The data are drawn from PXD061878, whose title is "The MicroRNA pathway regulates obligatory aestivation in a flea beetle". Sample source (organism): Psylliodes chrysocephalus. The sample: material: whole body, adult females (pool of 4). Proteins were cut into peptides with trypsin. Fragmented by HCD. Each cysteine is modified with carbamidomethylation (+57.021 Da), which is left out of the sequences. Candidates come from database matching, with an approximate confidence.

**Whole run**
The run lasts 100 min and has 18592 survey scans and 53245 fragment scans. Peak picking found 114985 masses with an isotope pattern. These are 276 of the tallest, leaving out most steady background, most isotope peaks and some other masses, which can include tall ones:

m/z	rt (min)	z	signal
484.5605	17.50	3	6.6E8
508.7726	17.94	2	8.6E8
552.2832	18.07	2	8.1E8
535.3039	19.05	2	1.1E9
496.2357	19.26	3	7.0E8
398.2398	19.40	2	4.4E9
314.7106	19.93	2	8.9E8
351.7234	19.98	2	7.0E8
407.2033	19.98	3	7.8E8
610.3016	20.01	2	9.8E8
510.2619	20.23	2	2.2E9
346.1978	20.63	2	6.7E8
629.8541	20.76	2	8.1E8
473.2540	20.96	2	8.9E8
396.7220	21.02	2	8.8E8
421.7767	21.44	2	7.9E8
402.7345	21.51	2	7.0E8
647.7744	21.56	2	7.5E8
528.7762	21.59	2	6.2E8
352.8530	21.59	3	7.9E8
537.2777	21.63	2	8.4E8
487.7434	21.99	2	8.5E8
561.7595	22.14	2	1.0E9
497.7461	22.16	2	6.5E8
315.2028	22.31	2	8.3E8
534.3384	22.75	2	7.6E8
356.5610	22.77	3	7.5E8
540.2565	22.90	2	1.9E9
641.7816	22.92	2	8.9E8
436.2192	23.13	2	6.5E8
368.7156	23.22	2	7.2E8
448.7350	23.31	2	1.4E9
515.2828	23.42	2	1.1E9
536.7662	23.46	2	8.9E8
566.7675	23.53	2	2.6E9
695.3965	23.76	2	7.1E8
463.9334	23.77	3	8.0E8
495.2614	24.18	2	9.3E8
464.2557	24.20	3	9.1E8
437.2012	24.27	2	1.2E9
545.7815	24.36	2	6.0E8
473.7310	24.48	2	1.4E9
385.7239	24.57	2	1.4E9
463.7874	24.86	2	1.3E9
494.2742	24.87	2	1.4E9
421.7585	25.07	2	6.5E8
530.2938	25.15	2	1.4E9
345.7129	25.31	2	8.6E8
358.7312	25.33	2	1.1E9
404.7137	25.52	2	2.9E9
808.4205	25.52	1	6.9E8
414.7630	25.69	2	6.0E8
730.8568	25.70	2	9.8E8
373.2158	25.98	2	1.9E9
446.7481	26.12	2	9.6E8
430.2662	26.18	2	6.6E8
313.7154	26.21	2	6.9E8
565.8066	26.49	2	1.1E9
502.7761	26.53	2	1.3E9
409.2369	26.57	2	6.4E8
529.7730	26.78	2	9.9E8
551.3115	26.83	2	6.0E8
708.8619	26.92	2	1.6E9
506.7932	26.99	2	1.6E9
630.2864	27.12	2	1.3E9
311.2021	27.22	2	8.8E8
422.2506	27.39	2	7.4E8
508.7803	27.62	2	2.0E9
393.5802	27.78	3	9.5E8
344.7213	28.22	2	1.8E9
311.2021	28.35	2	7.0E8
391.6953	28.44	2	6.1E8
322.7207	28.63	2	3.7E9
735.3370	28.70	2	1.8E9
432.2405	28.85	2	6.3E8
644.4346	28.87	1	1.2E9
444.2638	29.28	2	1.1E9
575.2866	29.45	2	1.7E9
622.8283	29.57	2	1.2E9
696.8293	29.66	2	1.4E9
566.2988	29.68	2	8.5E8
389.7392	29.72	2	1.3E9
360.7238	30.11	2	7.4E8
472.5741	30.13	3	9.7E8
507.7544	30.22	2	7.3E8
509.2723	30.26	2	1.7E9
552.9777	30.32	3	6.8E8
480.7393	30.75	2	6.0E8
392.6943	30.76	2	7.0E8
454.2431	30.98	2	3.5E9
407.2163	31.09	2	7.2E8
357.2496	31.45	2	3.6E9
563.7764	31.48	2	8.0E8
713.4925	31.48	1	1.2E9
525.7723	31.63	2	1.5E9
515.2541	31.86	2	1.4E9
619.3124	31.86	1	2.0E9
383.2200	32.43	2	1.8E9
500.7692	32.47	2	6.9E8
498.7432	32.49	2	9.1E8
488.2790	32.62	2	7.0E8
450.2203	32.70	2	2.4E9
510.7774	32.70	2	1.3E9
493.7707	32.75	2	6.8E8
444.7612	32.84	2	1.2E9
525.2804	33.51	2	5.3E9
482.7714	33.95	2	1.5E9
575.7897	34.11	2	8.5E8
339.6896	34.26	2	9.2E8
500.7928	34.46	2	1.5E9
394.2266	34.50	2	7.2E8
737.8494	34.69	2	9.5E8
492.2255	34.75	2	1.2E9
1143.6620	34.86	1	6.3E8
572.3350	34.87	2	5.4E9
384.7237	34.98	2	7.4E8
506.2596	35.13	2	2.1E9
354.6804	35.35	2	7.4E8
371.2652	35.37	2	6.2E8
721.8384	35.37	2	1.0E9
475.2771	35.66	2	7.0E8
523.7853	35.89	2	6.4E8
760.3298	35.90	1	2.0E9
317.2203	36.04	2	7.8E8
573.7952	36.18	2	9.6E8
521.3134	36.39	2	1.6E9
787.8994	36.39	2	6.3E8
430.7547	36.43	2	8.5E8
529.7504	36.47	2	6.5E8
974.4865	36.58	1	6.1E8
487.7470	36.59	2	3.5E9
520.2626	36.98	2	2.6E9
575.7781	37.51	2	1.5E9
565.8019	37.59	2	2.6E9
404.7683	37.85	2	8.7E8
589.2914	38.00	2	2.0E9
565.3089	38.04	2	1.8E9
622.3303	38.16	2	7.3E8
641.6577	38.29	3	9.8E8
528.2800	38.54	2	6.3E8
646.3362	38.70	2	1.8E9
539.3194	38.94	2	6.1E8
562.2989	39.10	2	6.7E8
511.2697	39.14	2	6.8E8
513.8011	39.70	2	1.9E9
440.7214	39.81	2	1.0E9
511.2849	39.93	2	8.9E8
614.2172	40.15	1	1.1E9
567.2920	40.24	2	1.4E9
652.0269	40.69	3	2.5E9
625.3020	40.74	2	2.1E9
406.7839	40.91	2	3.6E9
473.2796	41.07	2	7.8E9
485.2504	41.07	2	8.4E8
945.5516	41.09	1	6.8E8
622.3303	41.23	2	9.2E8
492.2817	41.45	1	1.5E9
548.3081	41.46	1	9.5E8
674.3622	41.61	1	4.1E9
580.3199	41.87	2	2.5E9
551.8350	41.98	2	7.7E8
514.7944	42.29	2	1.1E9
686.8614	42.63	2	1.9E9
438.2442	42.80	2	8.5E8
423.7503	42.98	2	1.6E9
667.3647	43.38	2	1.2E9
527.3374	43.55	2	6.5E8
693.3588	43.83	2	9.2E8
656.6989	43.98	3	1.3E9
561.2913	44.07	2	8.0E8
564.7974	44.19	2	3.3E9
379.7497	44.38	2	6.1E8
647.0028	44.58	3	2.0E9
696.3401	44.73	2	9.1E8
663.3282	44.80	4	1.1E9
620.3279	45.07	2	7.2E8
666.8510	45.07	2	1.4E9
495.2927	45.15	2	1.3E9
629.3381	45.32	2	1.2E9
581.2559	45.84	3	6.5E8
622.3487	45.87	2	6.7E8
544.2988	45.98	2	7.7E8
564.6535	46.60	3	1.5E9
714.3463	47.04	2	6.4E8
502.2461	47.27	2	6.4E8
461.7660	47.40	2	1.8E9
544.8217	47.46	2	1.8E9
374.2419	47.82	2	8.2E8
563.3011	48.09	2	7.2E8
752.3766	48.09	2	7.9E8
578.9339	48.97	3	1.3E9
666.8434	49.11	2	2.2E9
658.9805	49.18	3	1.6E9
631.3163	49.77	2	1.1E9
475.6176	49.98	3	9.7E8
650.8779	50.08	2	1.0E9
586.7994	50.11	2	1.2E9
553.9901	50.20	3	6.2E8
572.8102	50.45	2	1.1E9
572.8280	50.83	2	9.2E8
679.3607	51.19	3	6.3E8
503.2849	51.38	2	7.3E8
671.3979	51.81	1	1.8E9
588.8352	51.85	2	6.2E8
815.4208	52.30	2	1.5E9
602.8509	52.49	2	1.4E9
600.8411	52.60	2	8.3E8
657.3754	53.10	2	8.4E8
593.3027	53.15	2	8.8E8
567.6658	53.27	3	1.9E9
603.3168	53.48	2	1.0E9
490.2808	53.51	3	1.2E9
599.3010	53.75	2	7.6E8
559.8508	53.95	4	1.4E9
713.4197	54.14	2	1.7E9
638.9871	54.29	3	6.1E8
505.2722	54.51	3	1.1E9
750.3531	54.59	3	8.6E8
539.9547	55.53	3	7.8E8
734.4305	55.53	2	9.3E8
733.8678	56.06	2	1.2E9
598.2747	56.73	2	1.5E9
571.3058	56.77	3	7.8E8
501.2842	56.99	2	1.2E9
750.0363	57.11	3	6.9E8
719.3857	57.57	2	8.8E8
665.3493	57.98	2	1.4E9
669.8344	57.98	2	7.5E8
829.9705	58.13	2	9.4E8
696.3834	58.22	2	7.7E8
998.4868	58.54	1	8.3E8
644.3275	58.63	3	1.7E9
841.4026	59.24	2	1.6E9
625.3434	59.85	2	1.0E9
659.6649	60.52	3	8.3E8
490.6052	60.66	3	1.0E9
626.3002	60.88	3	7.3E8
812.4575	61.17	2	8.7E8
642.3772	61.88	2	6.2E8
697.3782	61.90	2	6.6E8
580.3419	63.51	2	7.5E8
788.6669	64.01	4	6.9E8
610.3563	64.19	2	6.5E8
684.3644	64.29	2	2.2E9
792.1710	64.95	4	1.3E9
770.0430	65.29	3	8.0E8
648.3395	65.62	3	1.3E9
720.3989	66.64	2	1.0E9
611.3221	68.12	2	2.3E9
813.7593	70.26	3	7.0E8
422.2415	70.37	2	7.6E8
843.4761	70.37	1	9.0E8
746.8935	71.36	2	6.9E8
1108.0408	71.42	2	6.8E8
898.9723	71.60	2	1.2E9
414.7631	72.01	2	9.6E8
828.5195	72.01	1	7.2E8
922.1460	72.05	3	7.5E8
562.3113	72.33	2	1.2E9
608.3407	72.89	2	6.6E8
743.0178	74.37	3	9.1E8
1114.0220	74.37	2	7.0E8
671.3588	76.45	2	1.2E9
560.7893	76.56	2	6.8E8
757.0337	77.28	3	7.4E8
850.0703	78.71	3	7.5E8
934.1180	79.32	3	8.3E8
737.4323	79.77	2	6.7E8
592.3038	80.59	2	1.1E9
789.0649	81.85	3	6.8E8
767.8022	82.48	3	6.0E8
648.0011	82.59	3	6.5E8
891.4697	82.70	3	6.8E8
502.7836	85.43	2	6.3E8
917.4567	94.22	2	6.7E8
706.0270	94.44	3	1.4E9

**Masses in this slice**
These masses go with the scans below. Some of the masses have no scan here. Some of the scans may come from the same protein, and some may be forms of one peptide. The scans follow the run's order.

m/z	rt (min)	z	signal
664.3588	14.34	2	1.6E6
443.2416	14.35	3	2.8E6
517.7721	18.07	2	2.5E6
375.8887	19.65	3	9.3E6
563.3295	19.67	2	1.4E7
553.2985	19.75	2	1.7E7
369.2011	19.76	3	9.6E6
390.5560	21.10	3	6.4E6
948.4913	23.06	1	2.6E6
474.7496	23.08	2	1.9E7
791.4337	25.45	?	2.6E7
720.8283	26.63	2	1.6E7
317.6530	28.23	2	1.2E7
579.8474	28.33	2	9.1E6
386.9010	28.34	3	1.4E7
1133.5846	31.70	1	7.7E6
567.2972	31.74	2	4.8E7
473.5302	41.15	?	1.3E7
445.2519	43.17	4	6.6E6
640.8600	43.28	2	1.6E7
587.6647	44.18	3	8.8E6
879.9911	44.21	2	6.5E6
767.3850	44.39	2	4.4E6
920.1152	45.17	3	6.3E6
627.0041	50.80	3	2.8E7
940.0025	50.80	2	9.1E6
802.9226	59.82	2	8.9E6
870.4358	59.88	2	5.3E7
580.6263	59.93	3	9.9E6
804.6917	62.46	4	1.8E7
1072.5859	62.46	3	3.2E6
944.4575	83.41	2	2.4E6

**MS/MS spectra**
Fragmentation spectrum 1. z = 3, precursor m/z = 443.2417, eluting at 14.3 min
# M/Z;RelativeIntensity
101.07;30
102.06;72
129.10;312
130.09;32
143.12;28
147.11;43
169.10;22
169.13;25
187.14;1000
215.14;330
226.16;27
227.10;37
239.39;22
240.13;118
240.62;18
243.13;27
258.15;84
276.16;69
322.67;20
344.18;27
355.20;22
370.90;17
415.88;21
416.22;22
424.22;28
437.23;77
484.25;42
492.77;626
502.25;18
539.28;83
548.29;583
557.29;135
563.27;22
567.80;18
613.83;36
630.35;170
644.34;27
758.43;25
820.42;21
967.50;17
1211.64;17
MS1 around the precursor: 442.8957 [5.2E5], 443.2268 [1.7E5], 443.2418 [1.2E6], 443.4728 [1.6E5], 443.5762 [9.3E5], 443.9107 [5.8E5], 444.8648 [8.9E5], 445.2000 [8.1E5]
Peaks accounted for: 102.06 -> immonium E, 129.10 -> y1-H2O, 130.09 -> y1-NH3, 147.11 -> y1, 187.14 -> a2, 215.14 -> b2, 226.16 -> internal KP, 227.10 -> internal EP, 243.13 -> internal LE, 258.15 -> y2-H2O, 276.16 -> y2, 344.18 -> b3, 355.20 -> internal PEK, 484.25 -> y8-NH3^2, 492.77 -> y8^2, 548.29 -> y9-H2O^2, 557.29 -> y9^2, 613.83 -> y10^2, 630.35 -> y5, 758.43 -> y6, 967.50 -> y8-NH3
Putative peptide: TLEPEKPKEEK [0.99]
From: non-specific serine/threonine protein kinase (PSYICH_LOCUS4557, A0A9P0CR31)

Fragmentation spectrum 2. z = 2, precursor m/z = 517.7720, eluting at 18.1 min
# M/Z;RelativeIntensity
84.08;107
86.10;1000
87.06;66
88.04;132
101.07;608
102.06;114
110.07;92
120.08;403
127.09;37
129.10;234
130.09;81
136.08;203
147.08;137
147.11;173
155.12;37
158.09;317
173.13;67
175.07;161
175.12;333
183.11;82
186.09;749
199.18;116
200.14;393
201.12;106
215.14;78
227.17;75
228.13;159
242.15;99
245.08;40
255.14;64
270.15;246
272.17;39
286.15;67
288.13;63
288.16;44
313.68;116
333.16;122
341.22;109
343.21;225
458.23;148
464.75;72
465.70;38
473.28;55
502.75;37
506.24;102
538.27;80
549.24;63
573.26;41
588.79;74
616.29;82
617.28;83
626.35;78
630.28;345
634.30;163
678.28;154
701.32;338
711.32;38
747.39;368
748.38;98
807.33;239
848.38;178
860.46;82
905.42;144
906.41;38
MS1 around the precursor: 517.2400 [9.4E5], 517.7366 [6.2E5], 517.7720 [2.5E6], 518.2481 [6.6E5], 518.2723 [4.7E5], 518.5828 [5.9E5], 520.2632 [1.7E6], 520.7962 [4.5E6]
Peaks accounted for: 84.08 -> immonium K-NH3, 86.10 -> immonium L/I, 101.07 -> immonium Q, 102.06 -> immonium E, 129.10 -> y1-H2O, 130.09 -> y1-NH3, 147.08 -> a2, 147.11 -> y1, 175.07 -> b2, 270.15 -> b3-H2O, 288.16 -> b3, 506.24 -> y4, 616.29 -> y5-H2O, 617.28 -> y5-NH3, 634.30 -> y5, 747.39 -> y6, 860.46 -> y7
Putative peptide: SSIIQTEEK [0.99]
From: non-specific serine/threonine protein kinase (PSYICH_LOCUS4557, A0A9P0CR31)

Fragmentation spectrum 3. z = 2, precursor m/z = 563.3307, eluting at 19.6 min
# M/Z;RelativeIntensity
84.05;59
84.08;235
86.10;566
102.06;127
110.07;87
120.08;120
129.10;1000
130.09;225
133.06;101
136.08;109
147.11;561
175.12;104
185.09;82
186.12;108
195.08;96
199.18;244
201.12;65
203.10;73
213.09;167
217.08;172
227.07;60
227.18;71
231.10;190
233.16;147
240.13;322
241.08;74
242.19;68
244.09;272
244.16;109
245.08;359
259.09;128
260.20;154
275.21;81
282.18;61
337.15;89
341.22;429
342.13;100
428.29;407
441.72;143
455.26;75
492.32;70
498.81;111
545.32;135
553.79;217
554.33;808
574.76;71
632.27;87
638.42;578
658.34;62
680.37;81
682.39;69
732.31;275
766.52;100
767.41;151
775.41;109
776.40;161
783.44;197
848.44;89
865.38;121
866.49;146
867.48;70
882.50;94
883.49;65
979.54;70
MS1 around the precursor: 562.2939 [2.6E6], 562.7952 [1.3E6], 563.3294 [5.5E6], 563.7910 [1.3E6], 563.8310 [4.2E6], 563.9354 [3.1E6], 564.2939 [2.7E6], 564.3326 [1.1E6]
Peaks accounted for: 84.05 -> immonium E-H2O, 84.08 -> immonium K-NH3, 86.10 -> immonium L/I, 102.06 -> a1, 129.10 -> y1-H2O, 130.09 -> y1-NH3, 147.11 -> y1, 203.10 -> a2, 213.09 -> b2-H2O, 231.10 -> b2, 242.19 -> y2-H2O, 260.20 -> y2, 282.18 -> internal LPA, 342.13 -> b3-H2O, 428.29 -> y4, 492.32 -> internal PLPAL, 498.81 -> y9^2, 554.33 -> prec-H2O^2, 638.42 -> y6, 680.37 -> b6-H2O, 766.52 -> y7
Putative peptide: ETEKPLPALK [0.99]
From: non-specific serine/threonine protein kinase (PSYICH_LOCUS4557, A0A9P0CR31)

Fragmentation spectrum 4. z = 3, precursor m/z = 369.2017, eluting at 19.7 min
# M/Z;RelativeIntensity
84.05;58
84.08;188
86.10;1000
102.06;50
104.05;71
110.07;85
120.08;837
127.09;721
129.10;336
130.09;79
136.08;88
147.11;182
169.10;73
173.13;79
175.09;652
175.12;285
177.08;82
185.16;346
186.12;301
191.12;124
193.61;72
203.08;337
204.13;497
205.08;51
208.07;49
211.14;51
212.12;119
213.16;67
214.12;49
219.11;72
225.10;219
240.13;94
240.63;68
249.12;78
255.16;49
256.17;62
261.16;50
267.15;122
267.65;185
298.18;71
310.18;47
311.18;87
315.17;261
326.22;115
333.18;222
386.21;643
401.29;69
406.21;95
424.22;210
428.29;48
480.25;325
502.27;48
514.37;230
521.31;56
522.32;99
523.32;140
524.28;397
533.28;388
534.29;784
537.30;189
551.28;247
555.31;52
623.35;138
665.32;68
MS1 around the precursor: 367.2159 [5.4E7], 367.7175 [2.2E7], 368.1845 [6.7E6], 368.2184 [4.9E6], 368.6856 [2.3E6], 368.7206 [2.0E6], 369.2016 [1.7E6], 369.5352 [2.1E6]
Peaks accounted for: 84.05 -> immonium E-H2O, 84.08 -> immonium K-NH3, 86.10 -> immonium L/I, 102.06 -> a1, 120.08 -> immonium F, 129.10 -> y1-H2O, 130.09 -> y1-NH3, 147.11 -> y1, 169.10 -> b3-H2O^2, 186.12 -> y2-H2O, 204.13 -> y2, 240.13 -> b2-H2O, 240.63 -> y4^2, 298.18 -> internal PSL, 315.17 -> y3-H2O, 333.18 -> y3, 424.22 -> b4-H2O, 480.25 -> y4, 537.30 -> b5-H2O, 551.28 -> y5, 555.31 -> b5
Putative peptide: EKPSLAFEGK [0.99]
From: non-specific serine/threonine protein kinase (PSYICH_LOCUS4557, A0A9P0CR31)

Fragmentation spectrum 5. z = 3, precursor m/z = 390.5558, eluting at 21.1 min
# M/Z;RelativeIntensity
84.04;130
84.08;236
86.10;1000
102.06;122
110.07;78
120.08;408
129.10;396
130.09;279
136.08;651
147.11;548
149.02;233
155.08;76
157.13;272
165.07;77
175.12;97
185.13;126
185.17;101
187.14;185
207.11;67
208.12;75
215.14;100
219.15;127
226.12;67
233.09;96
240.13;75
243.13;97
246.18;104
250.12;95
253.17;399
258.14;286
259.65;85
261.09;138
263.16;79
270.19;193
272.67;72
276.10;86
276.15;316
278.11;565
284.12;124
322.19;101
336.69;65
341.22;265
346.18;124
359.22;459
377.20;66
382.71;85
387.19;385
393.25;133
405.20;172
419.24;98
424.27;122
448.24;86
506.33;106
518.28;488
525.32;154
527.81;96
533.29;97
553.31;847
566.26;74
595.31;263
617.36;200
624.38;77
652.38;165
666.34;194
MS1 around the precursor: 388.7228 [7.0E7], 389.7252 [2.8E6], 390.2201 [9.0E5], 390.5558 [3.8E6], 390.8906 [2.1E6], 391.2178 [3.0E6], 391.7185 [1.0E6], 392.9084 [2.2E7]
Peaks accounted for: 84.04 -> immonium E-H2O, 84.08 -> immonium K-NH3, 86.10 -> immonium L/I, 102.06 -> immonium E, 129.10 -> y1-H2O, 130.09 -> y1-NH3, 147.11 -> y1, 155.08 -> internal PG, 175.12 -> b3-H2O^2, 215.14 -> internal LE-CO, 243.13 -> internal LE, 253.17 -> b2-NH3, 258.14 -> y2-H2O, 259.65 -> y4^2, 270.19 -> b2, 276.15 -> y2, 284.12 -> internal PGE, 387.19 -> y3-H2O, 405.20 -> y3, 424.27 -> b4, 518.28 -> y4, 525.32 -> a5, 553.31 -> b5, 624.38 -> a6, 652.38 -> b6
Putative peptide: LRPGEVLEEK [0.99]
From: non-specific serine/threonine protein kinase (PSYICH_LOCUS4557, A0A9P0CR31)

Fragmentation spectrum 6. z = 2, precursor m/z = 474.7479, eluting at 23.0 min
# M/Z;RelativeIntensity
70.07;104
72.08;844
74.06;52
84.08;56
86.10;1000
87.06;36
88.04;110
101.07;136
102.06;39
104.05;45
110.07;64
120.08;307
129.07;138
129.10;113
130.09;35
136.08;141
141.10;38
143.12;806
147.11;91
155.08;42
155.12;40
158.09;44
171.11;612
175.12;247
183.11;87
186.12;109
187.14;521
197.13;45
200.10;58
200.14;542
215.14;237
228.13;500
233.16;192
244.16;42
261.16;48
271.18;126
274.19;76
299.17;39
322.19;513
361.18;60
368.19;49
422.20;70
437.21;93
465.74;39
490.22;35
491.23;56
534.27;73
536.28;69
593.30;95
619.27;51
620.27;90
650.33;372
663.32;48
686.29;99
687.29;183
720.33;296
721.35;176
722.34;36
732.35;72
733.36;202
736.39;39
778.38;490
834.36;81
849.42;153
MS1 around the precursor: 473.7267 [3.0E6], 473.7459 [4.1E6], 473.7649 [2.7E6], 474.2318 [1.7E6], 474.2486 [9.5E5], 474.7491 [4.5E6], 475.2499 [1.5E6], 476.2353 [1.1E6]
Peaks accounted for: 72.08 -> immonium V, 88.04 -> immonium D, 101.07 -> internal AG-CO, 120.08 -> immonium F, 129.07 -> internal AG, 143.12 -> a2, 158.09 -> y1-NH3, 171.11 -> b2, 175.12 -> y1, 200.10 -> internal AGA, 200.14 -> a3, 228.13 -> b3, 271.18 -> a4, 299.17 -> b4, 322.19 -> y2, 361.18 -> y7^2, 437.21 -> y3, 465.74 -> prec-H2O^2, 536.28 -> y4, 593.30 -> y5, 650.33 -> y6, 778.38 -> y8, 849.42 -> y9
Putative peptide: VAGAGGVDFR [0.99]
From: non-specific serine/threonine protein kinase (PSYICH_LOCUS4557, A0A9P0CR31)

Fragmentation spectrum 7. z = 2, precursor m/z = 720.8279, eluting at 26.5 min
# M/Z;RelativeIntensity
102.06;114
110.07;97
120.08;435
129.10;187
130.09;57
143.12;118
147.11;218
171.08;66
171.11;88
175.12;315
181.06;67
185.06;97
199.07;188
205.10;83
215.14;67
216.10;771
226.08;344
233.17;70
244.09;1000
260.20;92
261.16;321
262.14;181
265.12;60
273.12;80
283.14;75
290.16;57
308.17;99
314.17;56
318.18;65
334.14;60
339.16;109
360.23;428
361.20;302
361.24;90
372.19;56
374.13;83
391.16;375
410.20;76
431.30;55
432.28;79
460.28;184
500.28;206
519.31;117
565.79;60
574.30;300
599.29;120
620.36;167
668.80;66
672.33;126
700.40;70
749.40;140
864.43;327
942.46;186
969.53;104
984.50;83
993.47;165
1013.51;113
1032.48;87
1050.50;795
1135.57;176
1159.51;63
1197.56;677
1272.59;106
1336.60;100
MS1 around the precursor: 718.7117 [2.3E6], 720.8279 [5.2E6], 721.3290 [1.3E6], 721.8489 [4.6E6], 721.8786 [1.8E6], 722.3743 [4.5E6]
Peaks accounted for: 102.06 -> immonium E, 120.08 -> immonium F, 129.10 -> y1-H2O, 130.09 -> y1-NH3, 147.11 -> y1, 205.10 -> internal FG, 215.14 -> internal TL, 216.10 -> a2, 226.08 -> b2-H2O, 244.09 -> b2, 260.20 -> y2, 334.14 -> internal EFG, 361.24 -> y3, 374.13 -> b3-NH3, 391.16 -> b3, 432.28 -> y4, 519.31 -> y5, 599.29 -> y11^2, 620.36 -> y6, 749.40 -> y7, 864.43 -> y8, 993.47 -> y9, 1032.48 -> y10-H2O, 1050.50 -> y10, 1197.56 -> y11
Putative peptide: NEFGEDETSATLK [0.99]
From: non-specific serine/threonine protein kinase (PSYICH_LOCUS4557, A0A9P0CR31)

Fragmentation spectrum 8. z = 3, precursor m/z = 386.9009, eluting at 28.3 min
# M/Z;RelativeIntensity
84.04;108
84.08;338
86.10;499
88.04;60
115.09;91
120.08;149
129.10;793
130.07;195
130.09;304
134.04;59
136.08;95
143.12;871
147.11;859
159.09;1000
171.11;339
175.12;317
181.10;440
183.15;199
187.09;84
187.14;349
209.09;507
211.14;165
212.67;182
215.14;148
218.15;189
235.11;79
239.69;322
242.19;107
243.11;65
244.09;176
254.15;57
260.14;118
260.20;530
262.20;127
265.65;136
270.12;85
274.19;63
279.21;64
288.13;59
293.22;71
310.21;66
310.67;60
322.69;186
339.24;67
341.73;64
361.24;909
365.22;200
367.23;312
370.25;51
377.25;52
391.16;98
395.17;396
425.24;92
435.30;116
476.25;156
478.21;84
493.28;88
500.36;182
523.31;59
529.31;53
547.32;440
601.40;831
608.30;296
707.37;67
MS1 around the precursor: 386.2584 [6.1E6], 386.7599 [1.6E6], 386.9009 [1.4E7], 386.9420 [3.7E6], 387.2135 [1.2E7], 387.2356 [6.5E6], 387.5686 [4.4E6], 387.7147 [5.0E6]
Peaks accounted for: 84.04 -> immonium Q-NH3, 84.08 -> immonium K-NH3, 86.10 -> immonium L/I, 88.04 -> immonium D, 120.08 -> immonium F, 129.10 -> y1-H2O, 130.09 -> y1-NH3, 147.11 -> y1, 218.15 -> y2, 242.19 -> b2, 310.21 -> internal PLV, 339.24 -> b3, 365.22 -> y3, 391.16 -> internal DQF, 425.24 -> internal PLVD, 435.30 -> b4-NH3, 476.25 -> y4-NH3, 493.28 -> y4, 523.31 -> y9^2, 608.30 -> y5, 707.37 -> y6
Putative peptide: LKPLVDQFAK [0.99]
From: non-specific serine/threonine protein kinase (PSYICH_LOCUS4557, A0A9P0CR31)

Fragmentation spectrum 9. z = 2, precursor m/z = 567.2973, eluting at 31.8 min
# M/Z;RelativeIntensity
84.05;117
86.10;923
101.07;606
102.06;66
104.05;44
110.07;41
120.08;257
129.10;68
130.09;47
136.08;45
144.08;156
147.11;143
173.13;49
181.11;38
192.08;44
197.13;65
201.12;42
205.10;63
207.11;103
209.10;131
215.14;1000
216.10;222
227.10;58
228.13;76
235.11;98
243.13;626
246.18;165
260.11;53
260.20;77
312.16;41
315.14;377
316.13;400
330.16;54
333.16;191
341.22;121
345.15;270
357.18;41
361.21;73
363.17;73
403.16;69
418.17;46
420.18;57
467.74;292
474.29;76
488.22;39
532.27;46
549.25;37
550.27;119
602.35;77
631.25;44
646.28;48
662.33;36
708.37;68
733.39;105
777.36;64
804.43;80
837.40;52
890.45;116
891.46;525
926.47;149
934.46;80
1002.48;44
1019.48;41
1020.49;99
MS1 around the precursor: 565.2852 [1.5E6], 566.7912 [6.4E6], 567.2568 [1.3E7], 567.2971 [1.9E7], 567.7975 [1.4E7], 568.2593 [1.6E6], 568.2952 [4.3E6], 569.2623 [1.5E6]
Peaks accounted for: 84.05 -> immonium E-H2O, 86.10 -> immonium L/I, 101.07 -> immonium Q, 102.06 -> immonium E, 104.05 -> immonium M, 129.10 -> y1-H2O, 130.09 -> y1-NH3, 147.11 -> y1, 215.14 -> a2, 243.13 -> b2, 246.18 -> y2, 260.11 -> internal MQ, 312.16 -> b3-H2O, 330.16 -> b3, 357.18 -> internal QLD, 361.21 -> y3, 418.17 -> internal SAMQ, 474.29 -> y4, 488.22 -> internal MQLD, 602.35 -> y5, 733.39 -> y6, 804.43 -> y7, 891.46 -> y8, 1002.48 -> y9-H2O, 1020.49 -> y9
Putative peptide: LESAMQLDVK [0.99]
From: non-specific serine/threonine protein kinase (PSYICH_LOCUS4557, A0A9P0CR31)

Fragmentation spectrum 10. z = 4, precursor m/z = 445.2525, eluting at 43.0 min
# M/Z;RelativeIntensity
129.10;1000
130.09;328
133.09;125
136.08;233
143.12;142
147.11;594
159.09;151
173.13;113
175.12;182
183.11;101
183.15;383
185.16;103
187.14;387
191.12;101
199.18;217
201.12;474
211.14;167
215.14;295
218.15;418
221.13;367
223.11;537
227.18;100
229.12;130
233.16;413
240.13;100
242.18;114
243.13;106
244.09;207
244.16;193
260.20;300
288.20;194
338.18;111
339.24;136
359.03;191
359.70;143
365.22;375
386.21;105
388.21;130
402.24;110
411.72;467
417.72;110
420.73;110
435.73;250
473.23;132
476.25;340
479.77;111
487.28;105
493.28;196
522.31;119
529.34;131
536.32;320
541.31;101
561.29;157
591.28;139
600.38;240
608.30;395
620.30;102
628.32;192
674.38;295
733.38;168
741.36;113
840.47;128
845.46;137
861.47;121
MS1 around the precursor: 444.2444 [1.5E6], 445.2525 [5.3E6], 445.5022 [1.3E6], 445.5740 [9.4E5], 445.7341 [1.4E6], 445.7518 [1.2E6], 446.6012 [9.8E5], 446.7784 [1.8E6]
Against scan 8, the neutral mass is about 619.30 Da heavier. Recurring here: that scan's y1, y2, y3, y4 and y5. Shifted by that mass: that scan's b2 to 861.47 (b7 here).
Peaks accounted for: 129.10 -> y1-H2O, 130.09 -> y1-NH3, 147.11 -> y1, 183.11 -> y3^2, 201.12 -> y2-NH3, 218.15 -> y2, 240.13 -> b2-NH3, 339.24 -> internal LKP, 365.22 -> y3, 386.21 -> b3, 473.23 -> b4, 476.25 -> y4-NH3, 479.77 -> b8^2, 493.28 -> y4, 536.32 -> b9^2, 591.28 -> y5-NH3, 608.30 -> y5, 620.30 -> b5, 733.38 -> b6, 861.47 -> b7
Putative peptide: KQESFLKPLVDQFAK [0.99]
From: non-specific serine/threonine protein kinase (PSYICH_LOCUS4557, A0A9P0CR31)

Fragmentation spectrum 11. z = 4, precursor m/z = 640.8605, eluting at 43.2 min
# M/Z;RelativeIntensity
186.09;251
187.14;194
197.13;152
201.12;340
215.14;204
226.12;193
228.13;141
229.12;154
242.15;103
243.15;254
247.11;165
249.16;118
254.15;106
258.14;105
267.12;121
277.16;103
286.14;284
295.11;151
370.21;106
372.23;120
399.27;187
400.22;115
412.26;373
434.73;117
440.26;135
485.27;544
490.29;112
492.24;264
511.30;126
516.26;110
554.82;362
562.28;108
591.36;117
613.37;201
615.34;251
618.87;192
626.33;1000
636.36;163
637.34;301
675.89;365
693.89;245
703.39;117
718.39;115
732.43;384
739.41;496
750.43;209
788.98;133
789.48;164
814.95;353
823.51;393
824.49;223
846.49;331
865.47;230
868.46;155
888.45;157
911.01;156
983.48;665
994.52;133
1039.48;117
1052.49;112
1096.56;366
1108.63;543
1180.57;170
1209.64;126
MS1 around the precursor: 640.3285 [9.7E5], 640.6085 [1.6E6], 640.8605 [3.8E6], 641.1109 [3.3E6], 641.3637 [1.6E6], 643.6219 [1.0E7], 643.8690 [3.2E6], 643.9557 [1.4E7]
Peaks accounted for: 201.12 -> internal DL-CO, 228.13 -> internal IN, 229.12 -> internal DL, 243.15 -> internal NK, 258.14 -> internal SVA, 286.14 -> internal VAD, 370.21 -> b7^2, 412.26 -> y8^2, 434.73 -> b8^2, 440.26 -> b4, 485.27 -> y5, 492.24 -> b9^2, 511.30 -> b5, 554.82 -> y11^2, 613.37 -> y6, 618.87 -> y12^2, 626.33 -> b6, 636.36 -> prec-NH3^4, 675.89 -> y13^2, 732.43 -> y14^2, 739.41 -> b7, 788.98 -> y15^2, 789.48 -> y15^2 isotope, 823.51 -> y8, 846.49 -> y16^2, 868.46 -> b8, 911.01 -> y17^2, 983.48 -> b9, 1096.56 -> b10, 1108.63 -> y11, 1209.64 -> b11
Putative peptide: RPSVADLEDLINKPSTPLKPSGPK isolated at M+1 [0.99]
From: non-specific serine/threonine protein kinase (PSYICH_LOCUS4557, A0A9P0CR31)

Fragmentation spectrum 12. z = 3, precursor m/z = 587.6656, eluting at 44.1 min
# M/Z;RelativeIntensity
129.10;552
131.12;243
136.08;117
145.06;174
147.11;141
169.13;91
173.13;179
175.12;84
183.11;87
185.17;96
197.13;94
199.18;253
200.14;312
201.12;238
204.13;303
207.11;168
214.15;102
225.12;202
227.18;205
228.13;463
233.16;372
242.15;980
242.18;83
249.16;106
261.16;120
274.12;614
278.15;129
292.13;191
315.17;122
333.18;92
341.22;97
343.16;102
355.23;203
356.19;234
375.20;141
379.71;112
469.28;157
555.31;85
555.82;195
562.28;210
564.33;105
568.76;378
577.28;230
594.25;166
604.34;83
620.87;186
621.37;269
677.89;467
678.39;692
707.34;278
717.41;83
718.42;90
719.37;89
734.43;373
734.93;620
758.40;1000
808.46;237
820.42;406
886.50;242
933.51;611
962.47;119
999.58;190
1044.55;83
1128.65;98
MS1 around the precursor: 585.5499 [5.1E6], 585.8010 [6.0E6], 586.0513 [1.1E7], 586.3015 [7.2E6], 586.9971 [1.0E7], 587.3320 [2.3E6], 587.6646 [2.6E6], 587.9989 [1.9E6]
Peaks accounted for: 129.10 -> y1-H2O, 145.06 -> b2, 147.11 -> y1, 204.13 -> y2, 274.12 -> b3-H2O, 292.13 -> b3, 315.17 -> y3-H2O, 333.18 -> y3, 341.22 -> internal LNI, 355.23 -> internal IQL, 356.19 -> internal NIQ, 375.20 -> internal FLN, 379.71 -> y7^2, 469.28 -> internal LNIQ, 555.82 -> y10-NH3^2, 562.28 -> y5, 564.33 -> y10^2, 620.87 -> y11^2, 621.37 -> y11^2 isotope, 677.89 -> y12^2, 678.39 -> y12^2 isotope, 734.43 -> y13^2, 734.93 -> y13^2 isotope, 758.40 -> y7, 886.50 -> y8, 999.58 -> y9
Putative peptide: GSFLNIQLKPVTQEGK isolated at M+2 [0.99]
From: non-specific serine/threonine protein kinase (PSYICH_LOCUS4557, A0A9P0CR31)

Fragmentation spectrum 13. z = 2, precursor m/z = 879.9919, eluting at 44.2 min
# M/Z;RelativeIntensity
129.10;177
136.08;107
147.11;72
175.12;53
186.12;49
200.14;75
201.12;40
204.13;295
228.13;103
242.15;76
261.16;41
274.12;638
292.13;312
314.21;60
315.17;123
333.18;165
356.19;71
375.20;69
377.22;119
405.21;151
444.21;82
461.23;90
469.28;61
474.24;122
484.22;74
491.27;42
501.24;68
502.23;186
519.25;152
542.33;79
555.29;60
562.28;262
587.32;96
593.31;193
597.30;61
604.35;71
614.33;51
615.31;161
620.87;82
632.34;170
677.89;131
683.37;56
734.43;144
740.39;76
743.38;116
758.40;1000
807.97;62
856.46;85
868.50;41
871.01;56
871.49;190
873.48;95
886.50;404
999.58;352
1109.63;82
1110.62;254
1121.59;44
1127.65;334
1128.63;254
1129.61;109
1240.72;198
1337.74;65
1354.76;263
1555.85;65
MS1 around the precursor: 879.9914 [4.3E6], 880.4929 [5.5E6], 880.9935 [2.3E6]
Peaks accounted for: 129.10 -> y1-H2O, 147.11 -> y1, 186.12 -> y2-H2O, 200.14 -> internal LN-CO, 201.12 -> internal VT, 204.13 -> y2, 228.13 -> internal LN, 242.15 -> internal IQ, 261.16 -> internal FL, 274.12 -> b3-H2O, 292.13 -> b3, 315.17 -> y3-H2O, 333.18 -> y3, 356.19 -> internal NIQ, 375.20 -> internal FLN, 377.22 -> a4, 405.21 -> b4, 444.21 -> y4-NH3, 461.23 -> y4, 469.28 -> internal LNIQ, 501.24 -> b5-H2O, 502.23 -> b5-NH3, 519.25 -> b5, 562.28 -> y5, 604.35 -> a6, 614.33 -> b6-H2O, 615.31 -> b6-NH3, 620.87 -> y11^2, 632.34 -> b6, 677.89 -> y12^2, 734.43 -> y13^2, 740.39 -> y7-H2O, 743.38 -> b7-NH3, 758.40 -> y7, 807.97 -> y14^2, 856.46 -> b8-NH3, 868.50 -> y8-H2O, 873.48 -> b8, 886.50 -> y8, 999.58 -> y9, 1109.63 -> y10-H2O, 1110.62 -> y10-NH3, 1127.65 -> y10, 1240.72 -> y11, 1337.74 -> y12-NH3, 1354.76 -> y12, 1555.85 -> b14
Putative peptide: GSFLNIQLKPVTQEGK [0.99]
From: non-specific serine/threonine protein kinase (PSYICH_LOCUS4557, A0A9P0CR31)

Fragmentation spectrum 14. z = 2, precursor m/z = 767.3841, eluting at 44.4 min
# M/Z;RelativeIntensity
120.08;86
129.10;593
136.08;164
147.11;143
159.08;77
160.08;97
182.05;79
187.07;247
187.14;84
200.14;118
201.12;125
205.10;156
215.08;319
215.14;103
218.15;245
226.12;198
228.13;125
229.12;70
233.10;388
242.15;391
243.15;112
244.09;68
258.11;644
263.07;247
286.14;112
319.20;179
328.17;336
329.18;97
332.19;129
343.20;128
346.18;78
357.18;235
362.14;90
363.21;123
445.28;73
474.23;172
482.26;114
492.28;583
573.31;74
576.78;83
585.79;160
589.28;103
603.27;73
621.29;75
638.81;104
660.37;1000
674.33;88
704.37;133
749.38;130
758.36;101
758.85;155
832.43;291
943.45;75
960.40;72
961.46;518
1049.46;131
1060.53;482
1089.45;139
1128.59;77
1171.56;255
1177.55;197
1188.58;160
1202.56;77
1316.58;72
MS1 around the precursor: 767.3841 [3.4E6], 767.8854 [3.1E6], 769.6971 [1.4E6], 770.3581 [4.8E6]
Peaks accounted for: 120.08 -> immonium F, 129.10 -> y1-H2O, 147.11 -> y1, 159.08 -> internal EG-CO, 187.07 -> internal EG, 187.14 -> internal TI-CO, 200.14 -> internal QV-CO, 201.12 -> internal VE-CO, 205.10 -> a2, 215.08 -> b2-H2O, 215.14 -> internal TI, 228.13 -> internal QV, 229.12 -> internal VE, 233.10 -> b2, 242.15 -> internal IQ, 286.14 -> internal VEG, 328.17 -> b3-H2O, 343.20 -> internal TIQ, 346.18 -> b3, 357.18 -> internal QVE, 474.23 -> b4, 492.28 -> y4, 573.31 -> b5, 585.79 -> y11-H2O^2, 660.37 -> y6, 832.43 -> y8, 943.45 -> y9-H2O, 961.46 -> y9, 1060.53 -> y10, 1171.56 -> y11-NH3, 1188.58 -> y11
Putative peptide: MTIQVEGDPAPTFK [0.99]
From: non-specific serine/threonine protein kinase (PSYICH_LOCUS4557, A0A9P0CR31)

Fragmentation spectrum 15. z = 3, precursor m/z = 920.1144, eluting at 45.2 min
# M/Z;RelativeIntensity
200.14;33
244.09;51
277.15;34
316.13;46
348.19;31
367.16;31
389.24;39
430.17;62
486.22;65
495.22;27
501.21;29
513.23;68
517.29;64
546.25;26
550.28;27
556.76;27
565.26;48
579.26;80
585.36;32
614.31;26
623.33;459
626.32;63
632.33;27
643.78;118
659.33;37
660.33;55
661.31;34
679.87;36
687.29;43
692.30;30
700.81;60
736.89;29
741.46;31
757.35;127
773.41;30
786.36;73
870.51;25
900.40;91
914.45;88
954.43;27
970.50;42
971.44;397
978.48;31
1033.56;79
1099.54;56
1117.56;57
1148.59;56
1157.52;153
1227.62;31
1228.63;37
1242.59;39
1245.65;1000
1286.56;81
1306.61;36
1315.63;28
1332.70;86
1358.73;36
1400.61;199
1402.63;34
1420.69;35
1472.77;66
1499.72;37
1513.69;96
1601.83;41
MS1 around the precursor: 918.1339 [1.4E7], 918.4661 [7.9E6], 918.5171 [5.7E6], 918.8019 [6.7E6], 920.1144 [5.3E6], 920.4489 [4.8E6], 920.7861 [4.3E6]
Peaks accounted for: 244.09 -> internal EN, 316.13 -> internal WE, 389.24 -> y3, 430.17 -> internal WEN, 486.22 -> b9^2, 517.29 -> y8^2, 579.26 -> b10^2, 585.36 -> y5, 614.31 -> y10-H2O^2, 623.33 -> y10^2, 643.78 -> b11^2, 679.87 -> y11^2, 687.29 -> b6, 692.30 -> b12-NH3^2, 700.81 -> b12^2, 736.89 -> y12^2, 741.46 -> y6, 757.35 -> b13^2, 786.36 -> b7, 870.51 -> y7, 900.40 -> b8, 914.45 -> prec-NH3^3, 971.44 -> b9, 978.48 -> y16-NH3^2, 1033.56 -> y8, 1148.59 -> y9, 1157.52 -> b10, 1227.62 -> y10-H2O, 1228.63 -> y10-NH3, 1245.65 -> y10, 1286.56 -> b11, 1306.61 -> b22^2, 1315.63 -> y22^2, 1358.73 -> y11, 1400.61 -> b12, 1472.77 -> y12, 1513.69 -> b13, 1601.83 -> y13
Putative peptide: KGEQEDVNAWENIPDYERPVLEK [0.99]
From: non-specific serine/threonine protein kinase (PSYICH_LOCUS4557, A0A9P0CR31)

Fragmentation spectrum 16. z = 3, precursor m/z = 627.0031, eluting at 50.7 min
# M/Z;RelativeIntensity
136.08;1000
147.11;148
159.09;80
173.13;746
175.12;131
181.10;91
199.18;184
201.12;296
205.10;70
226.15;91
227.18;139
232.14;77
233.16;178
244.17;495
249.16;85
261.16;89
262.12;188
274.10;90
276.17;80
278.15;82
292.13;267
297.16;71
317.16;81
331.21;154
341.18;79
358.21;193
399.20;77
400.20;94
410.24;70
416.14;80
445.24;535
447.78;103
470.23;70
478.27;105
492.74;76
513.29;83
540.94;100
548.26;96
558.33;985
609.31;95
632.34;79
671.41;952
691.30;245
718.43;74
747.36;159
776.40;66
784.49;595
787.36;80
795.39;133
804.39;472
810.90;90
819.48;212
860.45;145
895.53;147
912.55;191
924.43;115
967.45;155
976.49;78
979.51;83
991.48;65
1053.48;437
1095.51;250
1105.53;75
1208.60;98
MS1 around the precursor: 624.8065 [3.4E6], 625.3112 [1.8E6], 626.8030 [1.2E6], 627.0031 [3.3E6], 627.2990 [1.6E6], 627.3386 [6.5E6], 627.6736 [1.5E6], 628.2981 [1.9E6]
Peaks accounted for: 136.08 -> immonium Y, 147.11 -> y1, 173.13 -> internal IS-CO, 199.18 -> internal LI-CO, 201.12 -> internal IS, 226.15 -> y2-H2O, 227.18 -> internal LI, 244.17 -> y2, 276.17 -> b2, 292.13 -> internal YQ, 341.18 -> y3-NH3, 358.21 -> y3, 416.14 -> internal NEGD, 445.24 -> y4, 447.78 -> y8-H2O^2, 548.26 -> b9^2, 558.33 -> y5, 671.41 -> y6, 691.30 -> b6, 776.40 -> a7, 784.49 -> y7, 787.36 -> b7-NH3, 804.39 -> b7, 895.53 -> y8-NH3, 912.55 -> y8, 967.45 -> b8, 1095.51 -> b9, 1208.60 -> b10
Putative peptide: FKNEGDIYQLIISNPK [0.99]
From: non-specific serine/threonine protein kinase (PSYICH_LOCUS4557, A0A9P0CR31)

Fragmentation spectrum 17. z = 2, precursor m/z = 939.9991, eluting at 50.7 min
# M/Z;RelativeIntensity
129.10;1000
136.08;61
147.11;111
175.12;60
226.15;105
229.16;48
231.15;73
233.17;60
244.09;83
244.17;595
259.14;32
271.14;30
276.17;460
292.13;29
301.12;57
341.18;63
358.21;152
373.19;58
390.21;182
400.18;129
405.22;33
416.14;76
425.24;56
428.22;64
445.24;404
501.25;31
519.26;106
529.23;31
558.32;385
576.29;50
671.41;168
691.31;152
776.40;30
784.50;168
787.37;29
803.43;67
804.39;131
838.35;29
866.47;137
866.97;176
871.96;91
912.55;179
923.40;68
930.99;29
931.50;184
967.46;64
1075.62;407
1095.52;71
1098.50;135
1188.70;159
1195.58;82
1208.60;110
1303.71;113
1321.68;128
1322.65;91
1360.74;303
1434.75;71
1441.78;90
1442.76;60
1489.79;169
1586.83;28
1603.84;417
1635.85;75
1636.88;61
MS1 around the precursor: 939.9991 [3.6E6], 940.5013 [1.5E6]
The same neutral mass as scan 16, in a different charge state and at about the same time. The peaks in common include scan 16's y1, y2, y3, y4, y5, y6, y7 and y8.
Peaks accounted for: 129.10 -> y1-H2O, 136.08 -> immonium Y, 147.11 -> y1, 226.15 -> y2-H2O, 244.09 -> internal NE, 244.17 -> y2, 259.14 -> b2-NH3, 276.17 -> b2, 292.13 -> internal YQ, 301.12 -> internal NEG, 341.18 -> y3-NH3, 358.21 -> y3, 373.19 -> b3-NH3, 390.21 -> b3, 405.22 -> internal IYQ, 416.14 -> internal NEGD, 428.22 -> y4-NH3, 445.24 -> y4, 501.25 -> b4-H2O, 519.26 -> b4, 558.32 -> y5, 576.29 -> b5, 671.41 -> y6, 691.31 -> b6, 776.40 -> a7, 784.50 -> y7, 787.37 -> b7-NH3, 804.39 -> b7, 866.47 -> y15^2, 866.97 -> y15^2 isotope, 912.55 -> y8, 930.99 -> prec-H2O^2, 931.50 -> prec-NH3^2, 967.46 -> b8, 1075.62 -> y9, 1095.52 -> b9, 1188.70 -> y10, 1208.60 -> b10, 1303.71 -> y11, 1321.68 -> b11, 1360.74 -> y12, 1434.75 -> b12, 1489.79 -> y13, 1603.84 -> y14, 1635.85 -> b14
Putative peptide: FKNEGDIYQLIISNPK [0.99]
From: non-specific serine/threonine protein kinase (PSYICH_LOCUS4557, A0A9P0CR31)

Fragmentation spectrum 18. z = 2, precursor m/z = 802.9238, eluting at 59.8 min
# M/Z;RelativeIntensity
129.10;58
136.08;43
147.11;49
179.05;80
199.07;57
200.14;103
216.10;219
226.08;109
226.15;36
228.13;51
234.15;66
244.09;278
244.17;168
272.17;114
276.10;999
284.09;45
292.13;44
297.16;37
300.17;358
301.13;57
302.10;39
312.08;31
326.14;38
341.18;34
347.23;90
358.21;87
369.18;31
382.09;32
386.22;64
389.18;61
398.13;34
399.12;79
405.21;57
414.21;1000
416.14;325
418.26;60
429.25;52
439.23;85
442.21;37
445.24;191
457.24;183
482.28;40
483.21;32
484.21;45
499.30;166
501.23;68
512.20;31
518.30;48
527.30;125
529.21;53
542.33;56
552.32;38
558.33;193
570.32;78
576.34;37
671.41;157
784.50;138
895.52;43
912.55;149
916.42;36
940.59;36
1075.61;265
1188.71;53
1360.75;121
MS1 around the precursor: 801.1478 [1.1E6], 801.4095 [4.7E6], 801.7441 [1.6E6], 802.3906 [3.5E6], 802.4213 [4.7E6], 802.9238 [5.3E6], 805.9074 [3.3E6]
Peaks accounted for: 129.10 -> y1-H2O, 136.08 -> immonium Y, 147.11 -> y1, 216.10 -> a2, 226.08 -> b2-H2O, 226.15 -> y2-H2O, 244.09 -> b2, 244.17 -> y2, 284.09 -> b3-NH3, 302.10 -> internal EGD, 341.18 -> y3-NH3, 358.21 -> y3, 398.13 -> b4-H2O, 399.12 -> b4-NH3, 405.21 -> internal IYQ, 416.14 -> b4, 445.24 -> y4, 512.20 -> b5-NH3, 518.30 -> internal IYQL, 558.33 -> y5, 671.41 -> y6, 784.50 -> y7, 895.52 -> y8-NH3, 912.55 -> y8, 1075.61 -> y9, 1188.71 -> y10, 1360.75 -> y12
Putative peptide: NEGDIYQLIISNPK isolated at M+1 [0.99]
From: non-specific serine/threonine protein kinase (PSYICH_LOCUS4557, A0A9P0CR31)

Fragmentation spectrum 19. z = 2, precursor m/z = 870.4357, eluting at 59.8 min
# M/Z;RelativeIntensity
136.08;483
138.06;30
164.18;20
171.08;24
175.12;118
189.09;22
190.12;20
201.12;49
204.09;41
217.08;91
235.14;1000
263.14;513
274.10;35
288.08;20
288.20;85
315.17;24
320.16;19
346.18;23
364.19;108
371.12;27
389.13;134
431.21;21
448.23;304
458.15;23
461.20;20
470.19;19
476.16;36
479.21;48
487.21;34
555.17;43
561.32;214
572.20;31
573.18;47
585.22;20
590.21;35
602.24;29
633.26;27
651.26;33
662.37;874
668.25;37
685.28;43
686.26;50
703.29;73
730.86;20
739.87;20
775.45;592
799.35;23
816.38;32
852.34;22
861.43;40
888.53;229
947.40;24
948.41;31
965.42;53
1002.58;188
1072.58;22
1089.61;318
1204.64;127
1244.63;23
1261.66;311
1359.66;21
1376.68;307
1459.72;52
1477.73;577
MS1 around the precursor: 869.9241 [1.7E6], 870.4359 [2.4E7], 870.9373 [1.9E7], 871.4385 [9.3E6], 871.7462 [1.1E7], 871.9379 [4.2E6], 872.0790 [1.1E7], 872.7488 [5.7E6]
Peaks accounted for: 136.08 -> immonium Y, 175.12 -> y1, 189.09 -> internal TD-CO, 201.12 -> internal VT, 217.08 -> internal TD, 235.14 -> a2, 263.14 -> b2, 288.08 -> internal DGD, 288.20 -> y2, 315.17 -> internal SNL, 346.18 -> b3-H2O, 364.19 -> b3, 389.13 -> internal TDGD, 431.21 -> y3-NH3, 448.23 -> y3, 461.20 -> b4-H2O, 479.21 -> b4, 561.32 -> y4, 633.26 -> b6-H2O, 651.26 -> b6, 662.37 -> y5, 730.86 -> y13-NH3^2, 775.45 -> y6, 852.34 -> b8, 861.43 -> prec-H2O^2, 888.53 -> y7, 965.42 -> b9, 1002.58 -> y8, 1072.58 -> y9-NH3, 1089.61 -> y9, 1204.64 -> y10, 1244.63 -> y11-NH3, 1261.66 -> y11, 1359.66 -> y12-NH3, 1376.68 -> y12, 1459.72 -> y13-H2O, 1477.73 -> y13
Putative peptide: YVTDGDSNLITLCIR [0.99]
From: non-specific serine/threonine protein kinase (PSYICH_LOCUS4557, A0A9P0CR31)

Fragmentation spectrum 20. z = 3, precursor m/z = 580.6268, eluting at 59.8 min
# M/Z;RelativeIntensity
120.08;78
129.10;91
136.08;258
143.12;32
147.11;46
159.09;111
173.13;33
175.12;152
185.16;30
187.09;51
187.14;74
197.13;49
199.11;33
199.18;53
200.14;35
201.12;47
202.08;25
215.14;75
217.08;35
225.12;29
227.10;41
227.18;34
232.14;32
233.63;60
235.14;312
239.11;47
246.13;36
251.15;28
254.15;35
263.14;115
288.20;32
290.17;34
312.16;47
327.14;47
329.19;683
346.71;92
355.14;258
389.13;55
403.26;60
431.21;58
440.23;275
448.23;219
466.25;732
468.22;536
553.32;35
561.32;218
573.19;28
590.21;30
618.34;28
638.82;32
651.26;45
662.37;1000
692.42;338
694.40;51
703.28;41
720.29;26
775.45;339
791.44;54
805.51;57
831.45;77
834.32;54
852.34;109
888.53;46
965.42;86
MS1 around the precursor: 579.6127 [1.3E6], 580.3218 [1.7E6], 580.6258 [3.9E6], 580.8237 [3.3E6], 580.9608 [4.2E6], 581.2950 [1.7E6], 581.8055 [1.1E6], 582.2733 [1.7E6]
The same neutral mass as scan 19, in a different charge state and at about the same time. Recurring here: scan 19's b9, y1, y2, y3, y4, y5, y6 and y7.
Peaks accounted for: 136.08 -> immonium Y, 175.12 -> y1, 235.14 -> a2, 263.14 -> b2, 288.20 -> y2, 389.13 -> internal TDGD, 431.21 -> y3-NH3, 448.23 -> y3, 561.32 -> y4, 651.26 -> b6, 662.37 -> y5, 720.29 -> b7-H2O, 775.45 -> y6, 834.32 -> b8-H2O, 852.34 -> b8, 888.53 -> y7, 965.42 -> b9
Putative peptide: YVTDGDSNLITLCIR [0.99]
From: non-specific serine/threonine protein kinase (PSYICH_LOCUS4557, A0A9P0CR31)

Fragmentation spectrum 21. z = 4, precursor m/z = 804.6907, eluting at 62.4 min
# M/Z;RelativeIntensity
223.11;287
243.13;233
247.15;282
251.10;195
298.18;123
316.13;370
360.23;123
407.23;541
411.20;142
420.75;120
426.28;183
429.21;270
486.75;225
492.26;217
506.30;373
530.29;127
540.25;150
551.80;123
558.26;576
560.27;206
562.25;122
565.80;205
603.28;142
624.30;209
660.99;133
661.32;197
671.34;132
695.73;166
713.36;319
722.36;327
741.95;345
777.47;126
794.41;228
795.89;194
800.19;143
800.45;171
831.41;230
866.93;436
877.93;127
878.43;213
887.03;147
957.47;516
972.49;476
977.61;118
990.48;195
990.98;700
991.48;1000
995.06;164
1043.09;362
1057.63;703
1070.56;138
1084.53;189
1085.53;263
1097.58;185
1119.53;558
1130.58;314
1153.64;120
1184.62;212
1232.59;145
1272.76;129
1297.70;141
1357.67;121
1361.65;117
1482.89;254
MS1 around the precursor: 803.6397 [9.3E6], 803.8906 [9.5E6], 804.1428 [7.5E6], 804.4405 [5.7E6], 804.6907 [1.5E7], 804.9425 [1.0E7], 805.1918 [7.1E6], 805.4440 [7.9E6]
Peaks accounted for: 298.18 -> internal PIS, 407.23 -> y3, 492.26 -> b9^2, 506.30 -> y4, 530.29 -> b5, 565.80 -> b10^2, 603.28 -> internal PSEFAA, 695.73 -> y19^3, 713.36 -> b13-H2O^2, 722.36 -> b13^2, 741.95 -> y13^2, 777.47 -> y14^2, 795.89 -> b14^2, 800.19 -> prec-NH3^4, 800.45 -> prec-NH3^4 isotope, 831.41 -> b15^2, 866.93 -> b16^2, 1043.09 -> y19^2, 1057.63 -> y9, 1070.56 -> b20-H2O^2, 1130.58 -> b10, 1184.62 -> b22^2, 1272.76 -> y11, 1482.89 -> y13
Putative peptide: KGESKPQIDFPSEFAAPISKPIILDVPYK isolated at M+1 [0.90]
From: non-specific serine/threonine protein kinase (PSYICH_LOCUS4557, A0A9P0CR31)

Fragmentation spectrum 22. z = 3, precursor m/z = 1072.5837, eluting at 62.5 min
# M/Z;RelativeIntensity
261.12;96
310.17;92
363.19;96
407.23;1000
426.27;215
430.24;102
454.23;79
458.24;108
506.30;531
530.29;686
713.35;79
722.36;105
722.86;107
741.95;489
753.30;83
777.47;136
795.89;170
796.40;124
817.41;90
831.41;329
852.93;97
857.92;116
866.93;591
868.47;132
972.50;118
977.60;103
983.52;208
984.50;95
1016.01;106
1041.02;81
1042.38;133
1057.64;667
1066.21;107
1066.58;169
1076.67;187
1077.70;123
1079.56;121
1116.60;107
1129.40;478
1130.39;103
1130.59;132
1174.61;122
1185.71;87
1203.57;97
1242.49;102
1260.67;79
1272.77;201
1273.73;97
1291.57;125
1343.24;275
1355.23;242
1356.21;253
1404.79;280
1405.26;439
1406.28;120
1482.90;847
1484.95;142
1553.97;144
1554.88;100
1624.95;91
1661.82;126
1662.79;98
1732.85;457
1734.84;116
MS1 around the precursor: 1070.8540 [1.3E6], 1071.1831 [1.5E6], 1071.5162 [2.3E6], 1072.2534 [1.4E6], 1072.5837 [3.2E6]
Peaks accounted for: 261.12 -> internal PY, 310.17 -> y2, 407.23 -> y3, 426.27 -> internal PISK, 454.23 -> internal PQID, 506.30 -> y4, 530.29 -> b5, 713.35 -> b13-H2O^2, 722.36 -> b13^2, 722.86 -> b13^2 isotope, 741.95 -> y13^2, 777.47 -> y14^2, 795.89 -> b14^2, 831.41 -> b15^2, 857.92 -> b16-H2O^2, 866.93 -> b16^2, 983.52 -> b9, 1057.64 -> y9, 1066.58 -> prec-NH3^3, 1079.56 -> b20^2, 1116.60 -> y20^2, 1130.59 -> b10, 1185.71 -> y10, 1272.77 -> y11, 1343.24 -> y24^2, 1355.23 -> b25^2, 1404.79 -> b26^2, 1482.90 -> y13, 1624.95 -> y15, 1661.82 -> b15, 1732.85 -> b16
Putative peptide: KGESKPQIDFPSEFAAPISKPIILDVPYK isolated at M+1 [0.90]
From: non-specific serine/threonine protein kinase (PSYICH_LOCUS4557, A0A9P0CR31)

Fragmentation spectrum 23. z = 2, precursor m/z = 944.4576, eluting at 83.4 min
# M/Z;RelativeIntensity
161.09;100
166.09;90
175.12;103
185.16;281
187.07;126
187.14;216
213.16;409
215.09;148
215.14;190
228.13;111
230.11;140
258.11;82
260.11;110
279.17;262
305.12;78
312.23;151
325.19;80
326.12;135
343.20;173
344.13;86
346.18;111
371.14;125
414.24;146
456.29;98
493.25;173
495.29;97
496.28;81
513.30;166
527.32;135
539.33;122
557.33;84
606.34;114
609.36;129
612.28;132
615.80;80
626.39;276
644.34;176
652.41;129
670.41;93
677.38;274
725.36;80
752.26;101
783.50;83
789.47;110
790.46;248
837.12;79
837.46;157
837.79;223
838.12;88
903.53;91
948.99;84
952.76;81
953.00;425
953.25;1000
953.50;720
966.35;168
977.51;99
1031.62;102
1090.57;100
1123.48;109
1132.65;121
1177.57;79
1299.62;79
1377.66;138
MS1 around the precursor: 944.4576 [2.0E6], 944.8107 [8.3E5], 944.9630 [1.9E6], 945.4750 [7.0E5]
Peaks accounted for: 166.09 -> y1, 185.16 -> a2, 213.16 -> b2, 279.17 -> y2, 312.23 -> b3, 414.24 -> internal IVSN, 493.25 -> y4-H2O, 495.29 -> b5-H2O, 496.28 -> b5-NH3, 513.30 -> b5, 609.36 -> b6-NH3, 626.39 -> b6, 1177.57 -> b11, 1377.66 -> b13
Putative peptide: VIVSNIYGEDSAEMTLF [0.99]
From: non-specific serine/threonine protein kinase (PSYICH_LOCUS4557, A0A9P0CR31)

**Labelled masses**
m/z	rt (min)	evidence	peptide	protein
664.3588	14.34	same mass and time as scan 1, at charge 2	TLEPEKPKEEK	non-specific serine/threonine protein kinase (A0A9P0CR31)
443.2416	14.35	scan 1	TLEPEKPKEEK	non-specific serine/threonine protein kinase (A0A9P0CR31)
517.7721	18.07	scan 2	SSIIQTEEK	non-specific serine/threonine protein kinase (A0A9P0CR31)
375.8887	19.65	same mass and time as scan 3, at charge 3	ETEKPLPALK	non-specific serine/threonine protein kinase (A0A9P0CR31)
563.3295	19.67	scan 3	ETEKPLPALK	non-specific serine/threonine protein kinase (A0A9P0CR31)
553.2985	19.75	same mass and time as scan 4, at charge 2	EKPSLAFEGK	non-specific serine/threonine protein kinase (A0A9P0CR31)
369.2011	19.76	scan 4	EKPSLAFEGK	non-specific serine/threonine protein kinase (A0A9P0CR31)
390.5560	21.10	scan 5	LRPGEVLEEK	non-specific serine/threonine protein kinase (A0A9P0CR31)
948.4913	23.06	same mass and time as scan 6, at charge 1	VAGAGGVDFR	non-specific serine/threonine protein kinase (A0A9P0CR31)
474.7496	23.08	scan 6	VAGAGGVDFR	non-specific serine/threonine protein kinase (A0A9P0CR31)
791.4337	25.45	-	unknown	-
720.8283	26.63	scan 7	NEFGEDETSATLK	non-specific serine/threonine protein kinase (A0A9P0CR31)
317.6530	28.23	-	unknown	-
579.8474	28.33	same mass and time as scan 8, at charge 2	LKPLVDQFAK	non-specific serine/threonine protein kinase (A0A9P0CR31)
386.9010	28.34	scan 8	LKPLVDQFAK	non-specific serine/threonine protein kinase (A0A9P0CR31)
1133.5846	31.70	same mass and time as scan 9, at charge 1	LESAMQLDVK	non-specific serine/threonine protein kinase (A0A9P0CR31)
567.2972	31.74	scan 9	LESAMQLDVK	non-specific serine/threonine protein kinase (A0A9P0CR31)
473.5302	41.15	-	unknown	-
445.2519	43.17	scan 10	KQESFLKPLVDQFAK	non-specific serine/threonine protein kinase (A0A9P0CR31)
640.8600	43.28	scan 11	RPSVADLEDLINKPSTPLKPSGPK isolated at M+1	non-specific serine/threonine protein kinase (A0A9P0CR31)
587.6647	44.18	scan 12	GSFLNIQLKPVTQEGK isolated at M+2	non-specific serine/threonine protein kinase (A0A9P0CR31)
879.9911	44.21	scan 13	GSFLNIQLKPVTQEGK	non-specific serine/threonine protein kinase (A0A9P0CR31)
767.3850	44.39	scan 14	MTIQVEGDPAPTFK	non-specific serine/threonine protein kinase (A0A9P0CR31)
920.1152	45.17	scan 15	KGEQEDVNAWENIPDYERPVLEK	non-specific serine/threonine protein kinase (A0A9P0CR31)
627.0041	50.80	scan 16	FKNEGDIYQLIISNPK	non-specific serine/threonine protein kinase (A0A9P0CR31)
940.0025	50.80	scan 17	FKNEGDIYQLIISNPK	non-specific serine/threonine protein kinase (A0A9P0CR31)
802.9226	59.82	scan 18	NEGDIYQLIISNPK isolated at M+1	non-specific serine/threonine protein kinase (A0A9P0CR31)
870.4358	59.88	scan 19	YVTDGDSNLITLCIR	non-specific serine/threonine protein kinase (A0A9P0CR31)
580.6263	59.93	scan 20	YVTDGDSNLITLCIR	non-specific serine/threonine protein kinase (A0A9P0CR31)
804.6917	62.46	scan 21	KGESKPQIDFPSEFAAPISKPIILDVPYK isolated at M+1	non-specific serine/threonine protein kinase (A0A9P0CR31)
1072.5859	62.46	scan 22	KGESKPQIDFPSEFAAPISKPIILDVPYK isolated at M+1	non-specific serine/threonine protein kinase (A0A9P0CR31)
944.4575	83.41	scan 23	VIVSNIYGEDSAEMTLF	non-specific serine/threonine protein kinase (A0A9P0CR31)

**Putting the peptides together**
- Scans 1, 2, 3, 4, 5, 6, 7, 8, 9, 10, 11, 12, 13, 14, 15, 16, 17, 18, 19, 20, 21, 22 and 23: 19 peptides of non-specific serine/threonine protein kinase (PSYICH_LOCUS4557, A0A9P0CR31). These scans cover residues 826-838, 1002-1010, 1185-1195, 1241-1256, 1286-1308, 1328-1337, 1415-1424, 1435-1458, 1481-1494, 1510-1524, 1536-1562, 1587-1596, 1601-1615, 1652-1667 and 1954-1992 of its 8904 residues.